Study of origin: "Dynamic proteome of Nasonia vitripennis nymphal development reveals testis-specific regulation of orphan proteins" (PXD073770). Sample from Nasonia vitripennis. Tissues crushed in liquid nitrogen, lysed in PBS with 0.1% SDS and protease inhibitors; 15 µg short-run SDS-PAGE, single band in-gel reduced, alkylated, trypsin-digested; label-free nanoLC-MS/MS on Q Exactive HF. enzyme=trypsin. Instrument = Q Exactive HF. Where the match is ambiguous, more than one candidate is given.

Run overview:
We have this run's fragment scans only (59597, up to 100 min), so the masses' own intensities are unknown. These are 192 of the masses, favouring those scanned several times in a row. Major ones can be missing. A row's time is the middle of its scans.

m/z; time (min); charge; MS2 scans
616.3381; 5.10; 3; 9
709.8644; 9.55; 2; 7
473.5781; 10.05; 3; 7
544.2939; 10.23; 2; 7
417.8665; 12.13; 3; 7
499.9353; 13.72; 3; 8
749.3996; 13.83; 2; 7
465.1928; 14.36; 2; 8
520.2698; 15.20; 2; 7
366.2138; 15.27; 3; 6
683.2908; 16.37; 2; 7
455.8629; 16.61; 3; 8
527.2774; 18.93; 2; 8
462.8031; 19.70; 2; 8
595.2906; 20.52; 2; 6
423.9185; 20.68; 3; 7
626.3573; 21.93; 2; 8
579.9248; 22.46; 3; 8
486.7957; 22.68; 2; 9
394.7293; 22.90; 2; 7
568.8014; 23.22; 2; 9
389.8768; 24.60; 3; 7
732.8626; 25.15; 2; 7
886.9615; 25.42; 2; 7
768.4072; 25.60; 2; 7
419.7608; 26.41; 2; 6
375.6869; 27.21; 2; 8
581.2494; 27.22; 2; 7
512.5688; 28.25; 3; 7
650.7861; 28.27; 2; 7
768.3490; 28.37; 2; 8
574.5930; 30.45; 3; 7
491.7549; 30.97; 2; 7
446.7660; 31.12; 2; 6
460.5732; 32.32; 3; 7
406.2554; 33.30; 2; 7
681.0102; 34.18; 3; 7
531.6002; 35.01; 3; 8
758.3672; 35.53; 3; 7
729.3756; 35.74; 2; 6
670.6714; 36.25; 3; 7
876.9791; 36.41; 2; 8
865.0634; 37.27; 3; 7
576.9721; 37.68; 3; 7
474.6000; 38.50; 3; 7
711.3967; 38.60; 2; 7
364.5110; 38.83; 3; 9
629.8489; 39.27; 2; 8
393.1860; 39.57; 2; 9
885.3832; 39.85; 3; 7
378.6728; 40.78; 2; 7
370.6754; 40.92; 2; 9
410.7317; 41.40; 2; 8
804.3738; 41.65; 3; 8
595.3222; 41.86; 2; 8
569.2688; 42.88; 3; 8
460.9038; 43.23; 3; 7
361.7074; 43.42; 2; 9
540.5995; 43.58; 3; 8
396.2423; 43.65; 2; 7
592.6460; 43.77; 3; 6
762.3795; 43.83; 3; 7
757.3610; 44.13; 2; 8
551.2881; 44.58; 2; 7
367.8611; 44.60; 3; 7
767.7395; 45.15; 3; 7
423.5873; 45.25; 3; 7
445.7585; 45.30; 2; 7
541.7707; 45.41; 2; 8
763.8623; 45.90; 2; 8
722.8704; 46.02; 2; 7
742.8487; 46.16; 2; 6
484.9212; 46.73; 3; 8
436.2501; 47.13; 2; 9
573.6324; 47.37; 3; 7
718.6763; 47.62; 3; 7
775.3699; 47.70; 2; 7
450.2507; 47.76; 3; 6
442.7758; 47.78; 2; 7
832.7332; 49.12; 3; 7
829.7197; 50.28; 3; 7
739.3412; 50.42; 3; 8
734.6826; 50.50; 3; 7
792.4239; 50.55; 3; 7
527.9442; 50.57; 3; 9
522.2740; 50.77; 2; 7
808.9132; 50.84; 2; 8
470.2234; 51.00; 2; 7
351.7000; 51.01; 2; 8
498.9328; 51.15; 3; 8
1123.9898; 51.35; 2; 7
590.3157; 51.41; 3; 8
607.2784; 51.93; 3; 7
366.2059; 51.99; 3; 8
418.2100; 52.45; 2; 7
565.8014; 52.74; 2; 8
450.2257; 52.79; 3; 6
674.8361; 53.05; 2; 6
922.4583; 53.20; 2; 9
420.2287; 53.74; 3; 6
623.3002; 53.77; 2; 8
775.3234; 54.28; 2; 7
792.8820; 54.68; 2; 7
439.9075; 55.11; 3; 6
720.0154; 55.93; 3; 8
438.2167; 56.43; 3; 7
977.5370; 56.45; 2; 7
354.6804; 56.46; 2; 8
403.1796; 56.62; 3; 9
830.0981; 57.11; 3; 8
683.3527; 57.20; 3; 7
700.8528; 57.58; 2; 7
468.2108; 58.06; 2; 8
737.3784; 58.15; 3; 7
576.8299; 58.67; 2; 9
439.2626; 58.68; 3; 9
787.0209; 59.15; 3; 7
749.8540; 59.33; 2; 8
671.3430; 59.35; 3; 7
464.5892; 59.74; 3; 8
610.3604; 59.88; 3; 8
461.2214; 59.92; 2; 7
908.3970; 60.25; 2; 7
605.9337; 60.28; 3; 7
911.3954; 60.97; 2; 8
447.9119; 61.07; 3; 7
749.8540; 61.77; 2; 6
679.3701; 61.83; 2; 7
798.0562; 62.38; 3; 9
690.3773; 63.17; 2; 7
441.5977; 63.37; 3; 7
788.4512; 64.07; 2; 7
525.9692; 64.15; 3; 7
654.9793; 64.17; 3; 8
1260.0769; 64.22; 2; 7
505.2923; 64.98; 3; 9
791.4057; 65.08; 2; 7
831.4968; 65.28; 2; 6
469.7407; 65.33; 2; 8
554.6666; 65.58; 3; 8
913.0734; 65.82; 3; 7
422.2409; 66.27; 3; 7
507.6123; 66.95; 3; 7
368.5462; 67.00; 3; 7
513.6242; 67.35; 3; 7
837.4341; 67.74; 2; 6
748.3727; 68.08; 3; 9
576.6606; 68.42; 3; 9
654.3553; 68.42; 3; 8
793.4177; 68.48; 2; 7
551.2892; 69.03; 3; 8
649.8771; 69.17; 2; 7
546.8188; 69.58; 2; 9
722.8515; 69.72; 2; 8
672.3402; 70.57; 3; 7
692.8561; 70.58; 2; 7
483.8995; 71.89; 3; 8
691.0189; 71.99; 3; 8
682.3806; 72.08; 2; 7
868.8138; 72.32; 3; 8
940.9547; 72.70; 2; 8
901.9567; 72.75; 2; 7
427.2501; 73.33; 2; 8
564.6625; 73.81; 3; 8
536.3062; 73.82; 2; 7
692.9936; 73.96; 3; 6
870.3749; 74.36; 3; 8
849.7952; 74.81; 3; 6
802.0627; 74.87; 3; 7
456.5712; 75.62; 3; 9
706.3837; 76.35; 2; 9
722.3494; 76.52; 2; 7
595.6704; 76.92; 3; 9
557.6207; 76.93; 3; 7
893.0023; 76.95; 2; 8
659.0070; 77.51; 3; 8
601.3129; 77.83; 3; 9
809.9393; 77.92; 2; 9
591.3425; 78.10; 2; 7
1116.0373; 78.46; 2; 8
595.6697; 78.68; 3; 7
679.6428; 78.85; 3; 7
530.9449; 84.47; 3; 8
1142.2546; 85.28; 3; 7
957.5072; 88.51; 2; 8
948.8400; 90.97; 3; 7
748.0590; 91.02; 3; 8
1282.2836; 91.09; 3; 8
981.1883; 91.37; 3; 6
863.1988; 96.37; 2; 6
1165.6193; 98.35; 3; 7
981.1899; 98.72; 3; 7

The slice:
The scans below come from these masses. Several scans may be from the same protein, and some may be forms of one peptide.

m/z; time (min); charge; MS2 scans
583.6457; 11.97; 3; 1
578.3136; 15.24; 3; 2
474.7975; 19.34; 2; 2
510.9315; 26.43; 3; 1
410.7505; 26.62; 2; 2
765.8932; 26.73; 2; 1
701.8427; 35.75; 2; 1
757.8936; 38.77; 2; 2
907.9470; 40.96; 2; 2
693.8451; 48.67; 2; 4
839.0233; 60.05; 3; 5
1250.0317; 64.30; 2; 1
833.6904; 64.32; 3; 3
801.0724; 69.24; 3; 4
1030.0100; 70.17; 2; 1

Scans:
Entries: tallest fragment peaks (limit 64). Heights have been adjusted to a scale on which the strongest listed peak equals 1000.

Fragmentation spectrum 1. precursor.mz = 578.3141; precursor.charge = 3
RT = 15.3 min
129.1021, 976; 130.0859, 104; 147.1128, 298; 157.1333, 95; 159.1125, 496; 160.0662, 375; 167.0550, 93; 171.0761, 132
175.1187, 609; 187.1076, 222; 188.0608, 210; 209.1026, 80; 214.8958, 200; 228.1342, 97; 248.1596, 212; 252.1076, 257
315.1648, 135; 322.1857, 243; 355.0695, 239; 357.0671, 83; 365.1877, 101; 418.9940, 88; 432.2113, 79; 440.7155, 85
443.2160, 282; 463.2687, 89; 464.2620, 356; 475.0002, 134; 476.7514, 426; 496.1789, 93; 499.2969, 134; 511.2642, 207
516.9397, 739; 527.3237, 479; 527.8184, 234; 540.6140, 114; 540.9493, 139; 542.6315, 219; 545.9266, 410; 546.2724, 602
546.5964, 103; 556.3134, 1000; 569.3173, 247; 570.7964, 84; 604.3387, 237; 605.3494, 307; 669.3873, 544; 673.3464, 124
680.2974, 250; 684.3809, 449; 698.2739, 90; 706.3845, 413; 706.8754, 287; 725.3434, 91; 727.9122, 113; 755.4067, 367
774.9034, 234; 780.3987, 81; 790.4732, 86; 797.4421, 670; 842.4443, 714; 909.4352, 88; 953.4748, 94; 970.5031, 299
What each peak is: 157.1333 = a2; 175.1187 = y1; 322.1857 = b3; 443.2160 = y3; 463.2687 = y7++; 496.1789 = internal HNED; 516.9397 = y12+++; 527.3237 = y8++; 540.6140 = y13+++; 540.9493 = y13+++ 13C; 669.3873 = y5; 680.2974 = b6; 706.3845 = y11++; 774.9034 = y12++; 797.4421 = y6
ID: LAHNEDKKQLLMHR
Estimated confidence: 0.99
Probable second peptide in the scan: SVQSAQGPVQR, charge 2, m/z 578.81; its peaks: 187.1076 = b2; 315.1648 = b3; 499.2969 = y4; 684.3809 = y6; 842.4443 = y8; 970.5031 = y9

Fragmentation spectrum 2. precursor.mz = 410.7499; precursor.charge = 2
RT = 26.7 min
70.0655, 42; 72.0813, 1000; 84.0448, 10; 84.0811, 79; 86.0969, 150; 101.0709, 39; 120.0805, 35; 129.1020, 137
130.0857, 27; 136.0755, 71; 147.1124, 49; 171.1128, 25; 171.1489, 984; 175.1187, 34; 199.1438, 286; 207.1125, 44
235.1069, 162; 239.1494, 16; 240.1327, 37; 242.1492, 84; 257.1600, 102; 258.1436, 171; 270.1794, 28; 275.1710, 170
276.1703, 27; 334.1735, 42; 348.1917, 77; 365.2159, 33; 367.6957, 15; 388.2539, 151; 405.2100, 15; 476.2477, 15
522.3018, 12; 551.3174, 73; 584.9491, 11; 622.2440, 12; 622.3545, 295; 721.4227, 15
What each peak is: 72.0813 = immonium V; 84.0448 = immonium Q-NH3; 84.0811 = immonium K-NH3; 86.0969 = immonium L/I; 101.0709 = immonium Q; 129.1020 = y1-H2O; 130.0857 = y1-NH3; 136.0755 = immonium Y; 147.1124 = y1; 171.1128 = internal VA; 171.1489 = a2; 199.1438 = b2; 207.1125 = internal AY-CO; 235.1069 = internal AY; 242.1492 = internal IQ; 257.1600 = y2-H2O; 258.1436 = y2-NH3; 270.1794 = b3; 275.1710 = y2; 334.1735 = internal VAY; 348.1917 = internal AYI; 388.2539 = y3; 405.2100 = internal YIQ; 476.2477 = internal AYIQ; 551.3174 = y4; 622.3545 = y5; 721.4227 = y6
ID: VVAYIQK
Estimated confidence: 0.99

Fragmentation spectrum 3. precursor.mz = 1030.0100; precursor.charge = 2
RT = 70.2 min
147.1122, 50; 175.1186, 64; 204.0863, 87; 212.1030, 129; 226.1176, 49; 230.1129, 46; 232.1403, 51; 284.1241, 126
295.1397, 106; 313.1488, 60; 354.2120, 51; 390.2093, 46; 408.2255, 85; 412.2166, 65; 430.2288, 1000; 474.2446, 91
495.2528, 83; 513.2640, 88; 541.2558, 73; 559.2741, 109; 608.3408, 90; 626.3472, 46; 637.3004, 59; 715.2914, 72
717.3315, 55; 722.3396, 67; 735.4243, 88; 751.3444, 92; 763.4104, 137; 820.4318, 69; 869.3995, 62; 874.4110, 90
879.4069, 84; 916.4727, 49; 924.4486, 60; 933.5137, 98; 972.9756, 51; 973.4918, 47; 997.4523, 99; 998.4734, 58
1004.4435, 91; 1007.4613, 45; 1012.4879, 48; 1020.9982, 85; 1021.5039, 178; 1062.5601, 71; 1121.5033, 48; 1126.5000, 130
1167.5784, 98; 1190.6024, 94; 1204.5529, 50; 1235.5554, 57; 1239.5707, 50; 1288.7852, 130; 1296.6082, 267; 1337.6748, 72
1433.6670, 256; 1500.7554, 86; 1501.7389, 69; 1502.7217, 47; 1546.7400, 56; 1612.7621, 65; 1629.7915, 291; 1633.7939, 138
What each peak is: 147.1122 = y1; 212.1030 = b2; 284.1241 = internal EPG; 295.1397 = b3-H2O; 313.1488 = b3; 408.2255 = b4-H2O; 412.2166 = y4-H2O; 430.2288 = y4; 495.2528 = b5-H2O; 513.2640 = b5; 541.2558 = y5-H2O; 559.2741 = y5; 608.3408 = b6-H2O; 626.3472 = b6; 717.3315 = y13++; 722.3396 = y6; 763.4104 = b7; 820.4318 = b8; 869.3995 = y7; 916.4727 = b9-NH3; 924.4486 = y17++; 933.5137 = b9; 972.9756 = y18++; 997.4523 = y9; 1020.9982 = precursor-H2O++; 1021.5039 = precursor-NH3++; 1062.5601 = b10; 1126.5000 = y10; 1190.6024 = b12; 1239.5707 = y11; 1296.6082 = y12; 1337.6748 = b13; 1433.6670 = y13; 1500.7554 = b14; 1546.7400 = y14; 1612.7621 = b15-NH3; 1629.7915 = b15; 1633.7939 = y15
ID: NPTLSLHGIEGAFYEPGEK
Estimated confidence: 0.99

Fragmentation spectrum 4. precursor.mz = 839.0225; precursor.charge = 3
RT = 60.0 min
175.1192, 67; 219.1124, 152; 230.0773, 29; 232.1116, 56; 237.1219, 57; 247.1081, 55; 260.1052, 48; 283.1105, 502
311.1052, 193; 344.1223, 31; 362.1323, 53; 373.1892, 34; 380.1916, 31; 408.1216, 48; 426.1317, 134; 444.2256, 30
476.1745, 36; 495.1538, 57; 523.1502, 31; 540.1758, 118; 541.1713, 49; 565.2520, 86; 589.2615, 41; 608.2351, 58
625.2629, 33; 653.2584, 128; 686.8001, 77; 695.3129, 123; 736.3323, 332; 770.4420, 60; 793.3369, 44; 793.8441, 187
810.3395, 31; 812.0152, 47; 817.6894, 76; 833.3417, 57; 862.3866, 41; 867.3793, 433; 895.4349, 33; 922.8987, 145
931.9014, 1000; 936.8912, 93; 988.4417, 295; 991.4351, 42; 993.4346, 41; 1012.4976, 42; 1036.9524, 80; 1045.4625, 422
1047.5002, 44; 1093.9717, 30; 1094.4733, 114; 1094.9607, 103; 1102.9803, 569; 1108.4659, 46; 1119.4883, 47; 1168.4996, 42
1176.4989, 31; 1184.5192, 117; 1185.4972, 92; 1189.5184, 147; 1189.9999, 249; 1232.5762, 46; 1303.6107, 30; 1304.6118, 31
What each peak is: 175.1192 = y1; 230.0773 = internal DN; 247.1081 = b2-CH4SO; 283.1105 = a2; 311.1052 = b2; 362.1323 = b3-CH4SO; 408.1216 = b3-H2O; 426.1317 = b3; 476.1745 = b4-CH4SO; 523.1502 = b4-NH3; 540.1758 = b4; 565.2520 = y9++; 589.2615 = b5-CH4SO; 625.2629 = a5; 653.2584 = b5; 686.8001 = y11++; 695.3129 = y6; 736.3323 = y12++; 793.8441 = y13++; 810.3395 = y7; 817.6894 = precursor-CH4SO+++; 833.3417 = precursor-NH3+++; 867.3793 = y14++; 922.8987 = y15-H2O++; 931.9014 = y15++; 988.4417 = y16++; 1036.9524 = y17-NH3++; 1045.4625 = y17++; 1093.9717 = y18-H2O++; 1094.4733 = y18-NH3++; 1102.9803 = y18++; 1184.5192 = y19++
ID: M[Oxidation]YDNIEFDVNEYRDTC[Carbamidomethyl]GTTR
Estimated confidence: 0.99

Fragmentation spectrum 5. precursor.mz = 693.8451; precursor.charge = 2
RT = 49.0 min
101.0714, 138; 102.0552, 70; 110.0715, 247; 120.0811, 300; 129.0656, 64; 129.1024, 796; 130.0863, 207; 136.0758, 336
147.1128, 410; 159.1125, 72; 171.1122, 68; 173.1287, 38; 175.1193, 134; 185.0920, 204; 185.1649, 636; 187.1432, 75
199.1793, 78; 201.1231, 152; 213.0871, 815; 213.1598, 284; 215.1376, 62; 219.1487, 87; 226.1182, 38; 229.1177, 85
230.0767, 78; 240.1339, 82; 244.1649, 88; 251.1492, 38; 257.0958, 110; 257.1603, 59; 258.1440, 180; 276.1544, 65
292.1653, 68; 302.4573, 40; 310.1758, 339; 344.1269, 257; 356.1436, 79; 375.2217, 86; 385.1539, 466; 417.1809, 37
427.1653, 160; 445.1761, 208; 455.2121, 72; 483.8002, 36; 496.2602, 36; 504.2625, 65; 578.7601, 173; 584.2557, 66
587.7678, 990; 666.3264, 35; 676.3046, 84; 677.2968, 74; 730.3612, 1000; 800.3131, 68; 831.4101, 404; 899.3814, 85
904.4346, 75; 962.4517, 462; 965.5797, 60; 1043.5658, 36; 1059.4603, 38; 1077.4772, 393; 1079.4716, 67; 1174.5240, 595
What each peak is: 102.0552 = immonium E; 129.1024 = y1-H2O; 130.0863 = y1-NH3; 147.1128 = y1; 185.0920 = internal PD-CO; 185.1649 = a2; 201.1231 = internal EV-CO; 213.0871 = internal PD; 213.1598 = b2; 229.1177 = internal EV; 258.1440 = y2-H2O; 276.1544 = y2; 344.1269 = internal PDM; 356.1436 = internal PEE; 375.2217 = y3; 445.1761 = internal PDMT; 455.2121 = internal PEEV; 504.2625 = y4; 578.7601 = y10-H2O++; 584.2557 = internal PEEVE; 587.7678 = y10++; 730.3612 = y6; 831.4101 = y7; 962.4517 = y8; 1059.4603 = y9-H2O; 1077.4772 = y9; 1174.5240 = y10
ID: IVPDMTPEEVEK
Estimated confidence: 0.99

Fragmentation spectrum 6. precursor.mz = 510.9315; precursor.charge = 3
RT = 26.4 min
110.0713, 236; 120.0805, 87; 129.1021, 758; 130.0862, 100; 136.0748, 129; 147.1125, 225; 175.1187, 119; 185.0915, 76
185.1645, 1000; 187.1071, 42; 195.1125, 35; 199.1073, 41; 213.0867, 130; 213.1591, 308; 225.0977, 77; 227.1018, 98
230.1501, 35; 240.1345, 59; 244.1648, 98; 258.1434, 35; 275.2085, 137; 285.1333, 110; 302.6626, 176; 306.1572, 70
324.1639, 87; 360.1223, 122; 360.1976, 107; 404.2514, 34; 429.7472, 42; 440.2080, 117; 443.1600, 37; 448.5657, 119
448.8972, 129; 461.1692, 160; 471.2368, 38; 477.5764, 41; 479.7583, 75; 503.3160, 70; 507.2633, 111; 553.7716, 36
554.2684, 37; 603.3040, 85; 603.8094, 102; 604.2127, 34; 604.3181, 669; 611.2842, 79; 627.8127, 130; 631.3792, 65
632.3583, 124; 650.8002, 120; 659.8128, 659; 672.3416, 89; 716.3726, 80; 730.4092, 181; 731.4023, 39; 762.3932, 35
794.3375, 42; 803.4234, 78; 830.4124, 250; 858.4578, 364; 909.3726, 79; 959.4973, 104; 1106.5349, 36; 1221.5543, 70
Relative to scan 5, this peptide measures about 144.10 Da heavier. Recurring here: scan 5's b2 and y1. Moved by the same mass, divided by the ion's charge: scan 5's y8 to 1106.5349 (y9 here), y9 to 1221.5543 (y10 here), y10++ to 659.8128 (y11++ here).
What each peak is: 129.1021 = y1-H2O; 130.0862 = y1-NH3; 147.1125 = y1; 185.1645 = a2; 213.1591 = b2; 275.2085 = y2; 360.1223 = internal PDM[Oxidation]; 404.2514 = y3; 440.2080 = y11+++; 461.1692 = internal PDM[Oxidation]T; 503.3160 = y4; 553.7716 = y9++; 554.2684 = b5-H2O; 611.2842 = y10++; 627.8127 = y11-CH4SO++; 632.3583 = y5; 650.8002 = y11-H2O++; 659.8128 = y11++; 858.4578 = y7; 959.4973 = y8; 1106.5349 = y9; 1221.5543 = y10
ID: IVPDM[Oxidation]TPEEVEKK
Estimated confidence: 0.99

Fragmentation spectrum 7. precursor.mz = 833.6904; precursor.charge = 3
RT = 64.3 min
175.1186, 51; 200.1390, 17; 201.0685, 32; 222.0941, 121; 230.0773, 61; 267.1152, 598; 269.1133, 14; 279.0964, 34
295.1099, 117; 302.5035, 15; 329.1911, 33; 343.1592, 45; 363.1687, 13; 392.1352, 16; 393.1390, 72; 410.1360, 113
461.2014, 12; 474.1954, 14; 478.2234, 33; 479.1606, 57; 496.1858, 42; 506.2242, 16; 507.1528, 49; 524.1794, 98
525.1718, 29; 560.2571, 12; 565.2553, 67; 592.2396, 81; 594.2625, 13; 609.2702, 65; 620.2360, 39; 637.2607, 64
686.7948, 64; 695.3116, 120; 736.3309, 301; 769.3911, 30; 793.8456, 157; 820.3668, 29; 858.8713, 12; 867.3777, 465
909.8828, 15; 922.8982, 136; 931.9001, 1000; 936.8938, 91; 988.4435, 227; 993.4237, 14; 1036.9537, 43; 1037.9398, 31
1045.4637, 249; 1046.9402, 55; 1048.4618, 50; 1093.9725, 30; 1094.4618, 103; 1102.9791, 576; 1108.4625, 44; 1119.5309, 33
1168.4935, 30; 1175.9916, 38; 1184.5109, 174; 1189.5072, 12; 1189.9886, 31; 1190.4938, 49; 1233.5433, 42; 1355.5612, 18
Relative to scan 4, this peptide measures about 16.00 Da lighter. Shared peaks include that scan's y12++, y13++, y14++, y15++, y16++, y17++, y18++ and y19++. Moved by the same mass: scan 4's b2 to 295.1099, b3 to 410.1360, b4 to 524.1794, b5 to 637.2607.
What each peak is: 175.1186 = y1; 230.0773 = internal DN; 267.1152 = a2; 279.0964 = internal YD; 295.1099 = b2; 343.1592 = internal DNI; 393.1390 = internal YDN; 410.1360 = b3; 496.1858 = a4; 506.2242 = internal YDNI; 507.1528 = b4-NH3; 524.1794 = b4; 565.2553 = y9++; 594.2625 = y5; 609.2702 = a5; 620.2360 = b5-NH3; 637.2607 = b5; 686.7948 = y11++; 695.3116 = y6; 736.3309 = y12++; 793.8456 = y13++; 858.8713 = y14-NH3++; 867.3777 = y14++; 922.8982 = y15-H2O++; 931.9001 = y15++; 988.4435 = y16++; 1036.9537 = y17-NH3++; 1045.4637 = y17++; 1093.9725 = y18-H2O++; 1094.4618 = y18-NH3++; 1102.9791 = y18++; 1175.9916 = y19-NH3++; 1184.5109 = y19++; 1355.5612 = y11-NH3
ID: MYDNIEFDVNEYRDTC[Carbamidomethyl]GTTR
Estimated confidence: 0.99

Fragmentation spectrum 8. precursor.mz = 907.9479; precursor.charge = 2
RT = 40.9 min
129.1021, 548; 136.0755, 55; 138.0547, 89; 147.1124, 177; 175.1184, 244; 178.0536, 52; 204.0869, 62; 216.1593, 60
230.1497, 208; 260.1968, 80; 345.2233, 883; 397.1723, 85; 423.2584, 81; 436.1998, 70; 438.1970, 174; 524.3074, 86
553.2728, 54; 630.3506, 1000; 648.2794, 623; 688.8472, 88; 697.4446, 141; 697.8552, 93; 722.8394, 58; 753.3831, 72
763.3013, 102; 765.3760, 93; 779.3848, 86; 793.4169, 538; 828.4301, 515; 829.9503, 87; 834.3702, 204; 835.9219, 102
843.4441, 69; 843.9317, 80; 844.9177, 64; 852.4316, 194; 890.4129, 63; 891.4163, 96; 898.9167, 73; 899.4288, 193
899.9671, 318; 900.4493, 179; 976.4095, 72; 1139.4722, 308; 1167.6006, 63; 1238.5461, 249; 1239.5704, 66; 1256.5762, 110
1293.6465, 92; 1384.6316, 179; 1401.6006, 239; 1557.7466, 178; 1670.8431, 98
What each peak is: 136.0755 = immonium Y; 175.1184 = y1; 436.1998 = y3; 648.2794 = y5; 763.3013 = y6; 899.4288 = precursor-NH3++; 976.4095 = y8; 1139.4722 = y9; 1167.6006 = b10; 1238.5461 = y10; 1401.6006 = y11
ID: IATKYVYNVDPDC[Carbamidomethyl]TR
Estimated confidence: 0.90

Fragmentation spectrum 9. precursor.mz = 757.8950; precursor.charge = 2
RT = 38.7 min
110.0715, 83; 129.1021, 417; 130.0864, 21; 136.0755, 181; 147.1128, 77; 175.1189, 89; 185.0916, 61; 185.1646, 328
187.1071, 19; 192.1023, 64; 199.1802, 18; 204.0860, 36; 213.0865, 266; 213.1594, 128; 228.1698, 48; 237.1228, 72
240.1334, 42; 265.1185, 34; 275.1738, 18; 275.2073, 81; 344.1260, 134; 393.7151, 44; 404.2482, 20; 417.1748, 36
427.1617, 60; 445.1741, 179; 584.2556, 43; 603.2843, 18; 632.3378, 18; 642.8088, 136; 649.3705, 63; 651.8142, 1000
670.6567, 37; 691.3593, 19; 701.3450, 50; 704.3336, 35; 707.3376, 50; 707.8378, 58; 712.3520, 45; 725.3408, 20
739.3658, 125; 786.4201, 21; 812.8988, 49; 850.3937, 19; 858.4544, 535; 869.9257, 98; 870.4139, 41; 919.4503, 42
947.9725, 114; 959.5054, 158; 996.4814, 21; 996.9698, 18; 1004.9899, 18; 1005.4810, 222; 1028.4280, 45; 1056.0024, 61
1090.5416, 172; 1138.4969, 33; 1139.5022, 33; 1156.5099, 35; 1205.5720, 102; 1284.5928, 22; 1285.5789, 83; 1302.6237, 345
Compared with scan 6, this peptide measures about 16.00 Da lighter. Recurring here: scan 6's b2, y1, y2, y3, y7 and y8. Moved by the same mass, divided by the ion's charge: scan 6's y9 to 1090.5416, y10 to 1205.5720, y10++ to 603.2843, y11++ to 651.8142.
What each peak is: 129.1021 = y1-H2O; 130.0864 = y1-NH3; 147.1128 = y1; 185.0916 = internal PD-CO; 185.1646 = a2; 213.0865 = internal PD; 213.1594 = b2; 275.2073 = y2; 344.1260 = internal PDM; 404.2482 = y3; 445.1741 = internal PDMT; 584.2556 = internal PEEVE; 603.2843 = y10++; 642.8088 = y11-H2O++; 651.8142 = y11++; 701.3450 = y12++; 712.3520 = internal PEEVEK; 858.4544 = y7; 959.5054 = y8; 1090.5416 = y9; 1205.5720 = y10; 1302.6237 = y11
ID: IVPDMTPEEVEKK
Estimated confidence: 0.99

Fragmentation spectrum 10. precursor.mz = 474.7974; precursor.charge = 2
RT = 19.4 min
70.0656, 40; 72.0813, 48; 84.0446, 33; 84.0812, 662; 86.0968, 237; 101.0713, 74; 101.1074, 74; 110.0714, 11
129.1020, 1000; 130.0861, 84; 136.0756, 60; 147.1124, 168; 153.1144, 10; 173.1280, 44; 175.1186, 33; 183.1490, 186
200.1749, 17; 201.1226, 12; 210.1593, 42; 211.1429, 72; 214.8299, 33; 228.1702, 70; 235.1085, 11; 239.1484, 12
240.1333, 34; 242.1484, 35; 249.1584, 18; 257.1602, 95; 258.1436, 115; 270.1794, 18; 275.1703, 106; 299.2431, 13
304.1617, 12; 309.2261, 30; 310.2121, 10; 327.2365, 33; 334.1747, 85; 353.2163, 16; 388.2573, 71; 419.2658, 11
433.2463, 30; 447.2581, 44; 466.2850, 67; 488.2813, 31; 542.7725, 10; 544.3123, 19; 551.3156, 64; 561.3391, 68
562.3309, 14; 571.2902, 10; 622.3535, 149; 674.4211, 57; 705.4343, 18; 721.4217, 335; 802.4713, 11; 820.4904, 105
Relative to scan 2, this peptide measures about 128.09 Da heavier. Shared peaks include that scan's y1, y2, y3, y4, y5 and y6. Moved by the same mass: scan 2's b2 to 327.2365 (b3 here).
What each peak is: 72.0813 = immonium V; 84.0446 = immonium Q-NH3; 84.0812 = immonium K-NH3; 86.0968 = immonium L/I; 101.0713 = immonium Q; 101.1074 = a1; 129.1020 = y1-H2O; 130.0861 = y1-NH3; 136.0756 = immonium Y; 147.1124 = y1; 200.1749 = a2; 210.1593 = b2-H2O; 211.1429 = b2-NH3; 228.1702 = b2; 235.1085 = internal AY; 242.1484 = internal IQ; 257.1602 = y2-H2O; 258.1436 = y2-NH3; 270.1794 = internal VVA; 275.1703 = y2; 299.2431 = a3; 309.2261 = b3-H2O; 310.2121 = b3-NH3; 327.2365 = b3; 334.1747 = internal VAY; 388.2573 = y3; 433.2463 = internal VVAY; 447.2581 = internal VAYI; 466.2850 = precursor-NH3++; 544.3123 = b5-NH3; 551.3156 = y4; 561.3391 = b5; 622.3535 = y5; 674.4211 = b6; 721.4217 = y6; 802.4713 = b7; 820.4904 = y7
ID: KVVAYIQK
Estimated confidence: 0.99

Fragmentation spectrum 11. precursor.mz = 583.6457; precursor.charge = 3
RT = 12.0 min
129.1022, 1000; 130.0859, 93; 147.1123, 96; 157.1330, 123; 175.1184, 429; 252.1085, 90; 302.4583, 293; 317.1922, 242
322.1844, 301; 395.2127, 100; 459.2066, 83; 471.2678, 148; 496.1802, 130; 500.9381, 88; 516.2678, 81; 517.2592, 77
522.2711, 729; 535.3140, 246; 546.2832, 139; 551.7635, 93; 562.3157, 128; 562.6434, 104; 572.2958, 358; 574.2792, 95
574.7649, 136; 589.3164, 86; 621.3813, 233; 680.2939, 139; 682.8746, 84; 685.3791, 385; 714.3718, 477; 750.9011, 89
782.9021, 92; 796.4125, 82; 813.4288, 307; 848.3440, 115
Relative to scan 1, this peptide measures about 15.99 Da heavier. The peaks in common include that scan's b3, b6 and y1. Shifted by that mass, divided by the ion's charge: that scan's y3 to 459.2066, y5 to 685.3791, y6 to 813.4288, y7++ to 471.2678, y8++ to 535.3140.
What each peak is: 157.1330 = a2; 175.1184 = y1; 252.1085 = internal HN; 322.1844 = b3; 395.2127 = y3-CH4SO; 459.2066 = y3; 471.2678 = y7++; 522.2711 = y12+++; 535.3140 = y8++; 572.2958 = y4; 589.3164 = b10++; 621.3813 = y5-CH4SO; 680.2939 = b6; 685.3791 = y5; 714.3718 = y11++; 750.9011 = y12-CH4SO++; 782.9021 = y12++; 796.4125 = y6-NH3; 813.4288 = y6
ID: LAHNEDKKQLLM[Oxidation]HR
Estimated confidence: 0.99

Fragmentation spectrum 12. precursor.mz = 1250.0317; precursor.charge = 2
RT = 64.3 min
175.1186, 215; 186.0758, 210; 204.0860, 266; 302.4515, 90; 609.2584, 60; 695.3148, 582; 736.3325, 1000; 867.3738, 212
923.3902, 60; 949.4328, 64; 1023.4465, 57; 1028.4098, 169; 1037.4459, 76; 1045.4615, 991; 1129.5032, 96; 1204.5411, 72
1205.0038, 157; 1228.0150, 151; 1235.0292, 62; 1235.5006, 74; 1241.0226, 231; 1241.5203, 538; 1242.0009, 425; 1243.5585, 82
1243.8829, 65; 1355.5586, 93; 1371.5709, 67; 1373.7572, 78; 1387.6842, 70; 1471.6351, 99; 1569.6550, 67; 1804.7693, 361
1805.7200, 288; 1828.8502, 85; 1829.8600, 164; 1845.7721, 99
The same neutral mass as scan 7, in a different charge state and at about the same time. Recurring here: scan 7's y1, y6, y12++, y14++ and y17++.
What each peak is: 175.1186 = y1; 695.3148 = y6; 736.3325 = y12++; 867.3738 = y14++; 923.3902 = y15-NH3++; 949.4328 = y8-NH3; 1028.4098 = b8; 1045.4615 = y17++; 1129.5032 = y9; 1241.0226 = precursor-H2O++; 1241.5203 = b10; 1355.5586 = y11-NH3; 1471.6351 = y12; 1569.6550 = y13-NH3; 1804.7693 = b14; 1845.7721 = y15-NH3
ID: MYDNIEFDVNEYRDTC[Carbamidomethyl]GTTR
Estimated confidence: 0.90

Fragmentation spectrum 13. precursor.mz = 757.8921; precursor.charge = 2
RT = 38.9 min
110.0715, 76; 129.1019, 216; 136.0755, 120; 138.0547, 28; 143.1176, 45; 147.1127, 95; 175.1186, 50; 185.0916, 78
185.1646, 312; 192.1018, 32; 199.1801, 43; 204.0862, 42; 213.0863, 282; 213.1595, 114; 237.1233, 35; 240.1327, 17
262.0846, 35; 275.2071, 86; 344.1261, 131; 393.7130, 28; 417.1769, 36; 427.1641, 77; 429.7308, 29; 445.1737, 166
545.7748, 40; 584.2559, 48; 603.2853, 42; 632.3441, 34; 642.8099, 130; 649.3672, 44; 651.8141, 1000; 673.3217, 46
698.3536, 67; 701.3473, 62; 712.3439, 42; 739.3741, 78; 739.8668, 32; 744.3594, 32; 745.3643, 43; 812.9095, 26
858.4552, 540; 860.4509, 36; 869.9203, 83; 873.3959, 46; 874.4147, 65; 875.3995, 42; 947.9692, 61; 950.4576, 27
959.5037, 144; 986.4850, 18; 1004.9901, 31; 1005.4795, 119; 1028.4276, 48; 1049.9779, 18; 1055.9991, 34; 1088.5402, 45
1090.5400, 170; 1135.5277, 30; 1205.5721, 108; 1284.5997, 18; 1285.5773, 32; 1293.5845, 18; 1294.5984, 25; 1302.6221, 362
Same precursor as scan 9 and at about the same time. The peaks in common include that scan's y7, y8, y9, y10, y10++, y11, y11++ and y12++.
What each peak is: 129.1019 = y1-H2O; 147.1127 = y1; 185.0916 = internal PD-CO; 185.1646 = a2; 213.0863 = internal PD; 213.1595 = b2; 275.2071 = y2; 344.1261 = internal PDM; 429.7308 = y7++; 445.1737 = internal PDMT; 545.7748 = y9++; 584.2559 = internal PEEVE; 603.2853 = y10++; 642.8099 = y11-H2O++; 651.8141 = y11++; 701.3473 = y12++; 858.4552 = y7; 959.5037 = y8; 1090.5400 = y9; 1205.5721 = y10; 1284.5997 = y11-H2O; 1302.6221 = y11
ID: IVPDMTPEEVEKK
Estimated confidence: 0.99

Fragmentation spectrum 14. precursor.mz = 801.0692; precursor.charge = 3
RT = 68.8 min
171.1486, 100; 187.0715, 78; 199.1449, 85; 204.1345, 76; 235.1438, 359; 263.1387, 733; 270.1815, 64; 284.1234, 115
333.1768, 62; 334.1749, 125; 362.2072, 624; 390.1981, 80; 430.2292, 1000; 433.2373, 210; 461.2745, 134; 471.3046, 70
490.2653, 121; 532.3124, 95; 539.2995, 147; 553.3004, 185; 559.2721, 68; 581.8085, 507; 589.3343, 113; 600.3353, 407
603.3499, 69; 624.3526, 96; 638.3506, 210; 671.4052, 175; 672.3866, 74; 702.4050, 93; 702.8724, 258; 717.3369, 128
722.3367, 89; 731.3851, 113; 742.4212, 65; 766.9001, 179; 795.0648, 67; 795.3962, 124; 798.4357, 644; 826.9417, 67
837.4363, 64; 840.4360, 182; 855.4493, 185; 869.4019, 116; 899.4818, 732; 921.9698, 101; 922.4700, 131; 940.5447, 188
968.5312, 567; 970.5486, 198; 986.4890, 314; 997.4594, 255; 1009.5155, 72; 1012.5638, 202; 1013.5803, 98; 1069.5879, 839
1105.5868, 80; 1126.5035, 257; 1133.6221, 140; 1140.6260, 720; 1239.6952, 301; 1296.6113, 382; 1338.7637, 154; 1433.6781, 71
Against scan 3, this peptide measures about 342.18 Da heavier. Recurring here: that scan's y5, y6, y7, y9, y10, y12, y13 and y13++. Shifted by that mass: that scan's b5 to 855.4493 (b7 here), b6 to 968.5312 (b8 here), b7 to 1105.5868 (b9 here).
What each peak is: 284.1234 = internal EPG; 333.1768 = y3; 430.2292 = y4; 553.3004 = b9++; 559.2721 = y5; 581.8085 = b10++; 638.3506 = b11++; 702.8724 = b12++; 717.3369 = y13++; 722.3367 = y6; 731.3851 = b13++; 766.9001 = b14++; 795.0648 = precursor-H2O+++; 795.3962 = precursor-NH3+++; 837.4363 = b7-H2O; 840.4360 = b15++; 855.4493 = b7; 869.4019 = y7; 921.9698 = b16++; 922.4700 = b16++ 13C; 968.5312 = b8; 986.4890 = b17++; 997.4594 = y9; 1105.5868 = b9; 1126.5035 = y10; 1296.6113 = y12; 1433.6781 = y13
ID: WRNPTLSLHGIEGAFYEPGEK
Estimated confidence: 0.99
Probable second peptide in the scan: YVVVAGITPTPLGEGK, charge 2, m/z 800.95; its peaks: 204.1345 = y2; 263.1387 = b2; 362.2072 = b3; 390.1981 = y4; 461.2745 = b4; 532.3124 = b5; 589.3343 = b6; 600.3353 = y6; 798.4357 = y8; 899.4818 = y9; 1012.5638 = y10; 1069.5879 = y11; 1140.6260 = y12; 1239.6952 = y13; 1338.7637 = y14

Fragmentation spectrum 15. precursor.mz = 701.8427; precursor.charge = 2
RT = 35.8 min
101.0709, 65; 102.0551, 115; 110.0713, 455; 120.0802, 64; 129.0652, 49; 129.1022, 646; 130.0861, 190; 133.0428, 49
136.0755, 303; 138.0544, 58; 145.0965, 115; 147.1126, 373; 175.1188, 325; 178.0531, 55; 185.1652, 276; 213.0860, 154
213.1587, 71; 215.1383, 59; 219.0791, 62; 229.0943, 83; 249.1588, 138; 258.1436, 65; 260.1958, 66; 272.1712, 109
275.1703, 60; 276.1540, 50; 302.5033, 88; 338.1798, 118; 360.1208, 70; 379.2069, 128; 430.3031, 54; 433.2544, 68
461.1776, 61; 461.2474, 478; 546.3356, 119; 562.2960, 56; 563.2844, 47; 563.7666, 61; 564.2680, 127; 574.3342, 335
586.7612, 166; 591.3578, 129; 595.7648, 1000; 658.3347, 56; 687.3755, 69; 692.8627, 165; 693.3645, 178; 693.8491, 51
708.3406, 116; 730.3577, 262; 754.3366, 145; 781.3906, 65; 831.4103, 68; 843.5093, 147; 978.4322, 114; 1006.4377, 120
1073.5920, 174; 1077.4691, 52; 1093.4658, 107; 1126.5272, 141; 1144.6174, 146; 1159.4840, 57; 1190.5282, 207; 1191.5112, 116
Relative to scan 5, this peptide measures about 16.00 Da heavier. Recurring here: that scan's b2, y1, y2, y6 and y7. Shifted by that mass, divided by the ion's charge: scan 5's y8 to 978.4322, y9 to 1093.4658, y10 to 1190.5282, y10++ to 595.7648.
What each peak is: 102.0551 = immonium E; 129.1022 = y1-H2O; 130.0861 = y1-NH3; 147.1126 = y1; 185.1652 = a2; 213.1587 = b2; 258.1436 = y2-H2O; 276.1540 = y2; 360.1208 = internal PDM[Oxidation]; 563.7666 = y10-CH4SO++; 586.7612 = y10-H2O++; 595.7648 = y10++; 730.3577 = y6; 831.4103 = y7; 978.4322 = y8; 1093.4658 = y9; 1126.5272 = y10-CH4SO; 1190.5282 = y10
ID: IVPDM[Oxidation]TPEEVEK
Estimated confidence: 0.99

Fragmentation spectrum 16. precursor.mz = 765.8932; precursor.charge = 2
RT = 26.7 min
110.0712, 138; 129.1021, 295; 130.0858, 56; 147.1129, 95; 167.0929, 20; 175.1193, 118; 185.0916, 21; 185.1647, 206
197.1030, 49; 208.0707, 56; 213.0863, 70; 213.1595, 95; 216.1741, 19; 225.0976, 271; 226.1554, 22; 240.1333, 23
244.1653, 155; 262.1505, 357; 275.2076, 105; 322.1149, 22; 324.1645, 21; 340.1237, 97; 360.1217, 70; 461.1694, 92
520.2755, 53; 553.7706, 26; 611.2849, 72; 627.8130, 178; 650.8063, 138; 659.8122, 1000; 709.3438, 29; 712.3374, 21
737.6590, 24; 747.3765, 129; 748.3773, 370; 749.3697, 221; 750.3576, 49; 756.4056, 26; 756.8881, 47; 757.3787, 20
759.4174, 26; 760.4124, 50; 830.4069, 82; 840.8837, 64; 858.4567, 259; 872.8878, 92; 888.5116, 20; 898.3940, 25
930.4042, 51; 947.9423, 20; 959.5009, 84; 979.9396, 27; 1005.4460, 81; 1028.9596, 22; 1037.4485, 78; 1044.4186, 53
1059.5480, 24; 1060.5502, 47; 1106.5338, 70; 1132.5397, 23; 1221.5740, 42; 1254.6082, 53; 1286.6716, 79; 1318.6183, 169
Same neutral mass as scan 6, in a different charge state and at about the same time. Recurring here: that scan's y2, y7, y8, y9, y9++, y10, y10++ and y11++.
What each peak is: 129.1021 = y1-H2O; 130.0858 = y1-NH3; 147.1129 = y1; 185.1647 = a2; 213.1595 = b2; 275.2076 = y2; 360.1217 = internal PDM[Oxidation]; 461.1694 = internal PDM[Oxidation]T; 553.7706 = y9++; 611.2849 = y10++; 627.8130 = y11-CH4SO++; 650.8063 = y11-H2O++; 659.8122 = y11++; 709.3438 = y12++; 756.8881 = precursor-H2O++; 757.3787 = precursor-NH3++; 858.4567 = y7; 959.5009 = y8; 1106.5338 = y9; 1221.5740 = y10; 1318.6183 = y11
ID: IVPDM[Oxidation]TPEEVEKK
Estimated confidence: 0.99

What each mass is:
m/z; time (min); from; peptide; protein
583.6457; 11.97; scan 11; LAHNEDKKQLLM[Oxidation]HR; Peptidase M20 dimerisation domain-containing protein (A0A7M7HCK2)
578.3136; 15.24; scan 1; LAHNEDKKQLLMHR; Peptidase M20 dimerisation domain-containing protein (A0A7M7HCK2)
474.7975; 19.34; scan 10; KVVAYIQK; Peptidase M20 dimerisation domain-containing protein (A0A7M7HCK2)
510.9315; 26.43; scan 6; IVPDM[Oxidation]TPEEVEKK; Peptidase M20 dimerisation domain-containing protein (A0A7M7HCK2)
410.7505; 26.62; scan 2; VVAYIQK; Peptidase M20 dimerisation domain-containing protein (A0A7M7HCK2)
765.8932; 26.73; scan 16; IVPDM[Oxidation]TPEEVEKK; Peptidase M20 dimerisation domain-containing protein (A0A7M7HCK2)
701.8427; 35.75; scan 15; IVPDM[Oxidation]TPEEVEK; Peptidase M20 dimerisation domain-containing protein (A0A7M7HCK2)
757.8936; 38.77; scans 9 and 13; IVPDMTPEEVEKK; Peptidase M20 dimerisation domain-containing protein (A0A7M7HCK2)
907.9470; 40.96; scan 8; IATKYVYNVDPDC[Carbamidomethyl]TR; Peptidase M20 dimerisation domain-containing protein (A0A7M7HCK2)
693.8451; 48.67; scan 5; IVPDMTPEEVEK; Peptidase M20 dimerisation domain-containing protein (A0A7M7HCK2)
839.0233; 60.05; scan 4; M[Oxidation]YDNIEFDVNEYRDTC[Carbamidomethyl]GTTR; Peptidase M20 dimerisation domain-containing protein (A0A7M7HCK2)
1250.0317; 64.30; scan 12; MYDNIEFDVNEYRDTC[Carbamidomethyl]GTTR; Peptidase M20 dimerisation domain-containing protein (A0A7M7HCK2)
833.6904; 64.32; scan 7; MYDNIEFDVNEYRDTC[Carbamidomethyl]GTTR; Peptidase M20 dimerisation domain-containing protein (A0A7M7HCK2)
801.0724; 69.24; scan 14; WRNPTLSLHGIEGAFYEPGEK; Peptidase M20 dimerisation domain-containing protein (A0A7M7HCK2)
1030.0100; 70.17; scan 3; NPTLSLHGIEGAFYEPGEK; Peptidase M20 dimerisation domain-containing protein (A0A7M7HCK2)

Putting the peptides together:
- Scans 1, 2, 3, 4, 5, 6, 7, 8, 9, 10, 11, 12, 13, 14, 15 and 16: 9 peptides of Peptidase M20 dimerisation domain-containing protein (A0A7M7HCK2). These scans cover residues 279-333, 348-367 and 403-417 of its 477 residues.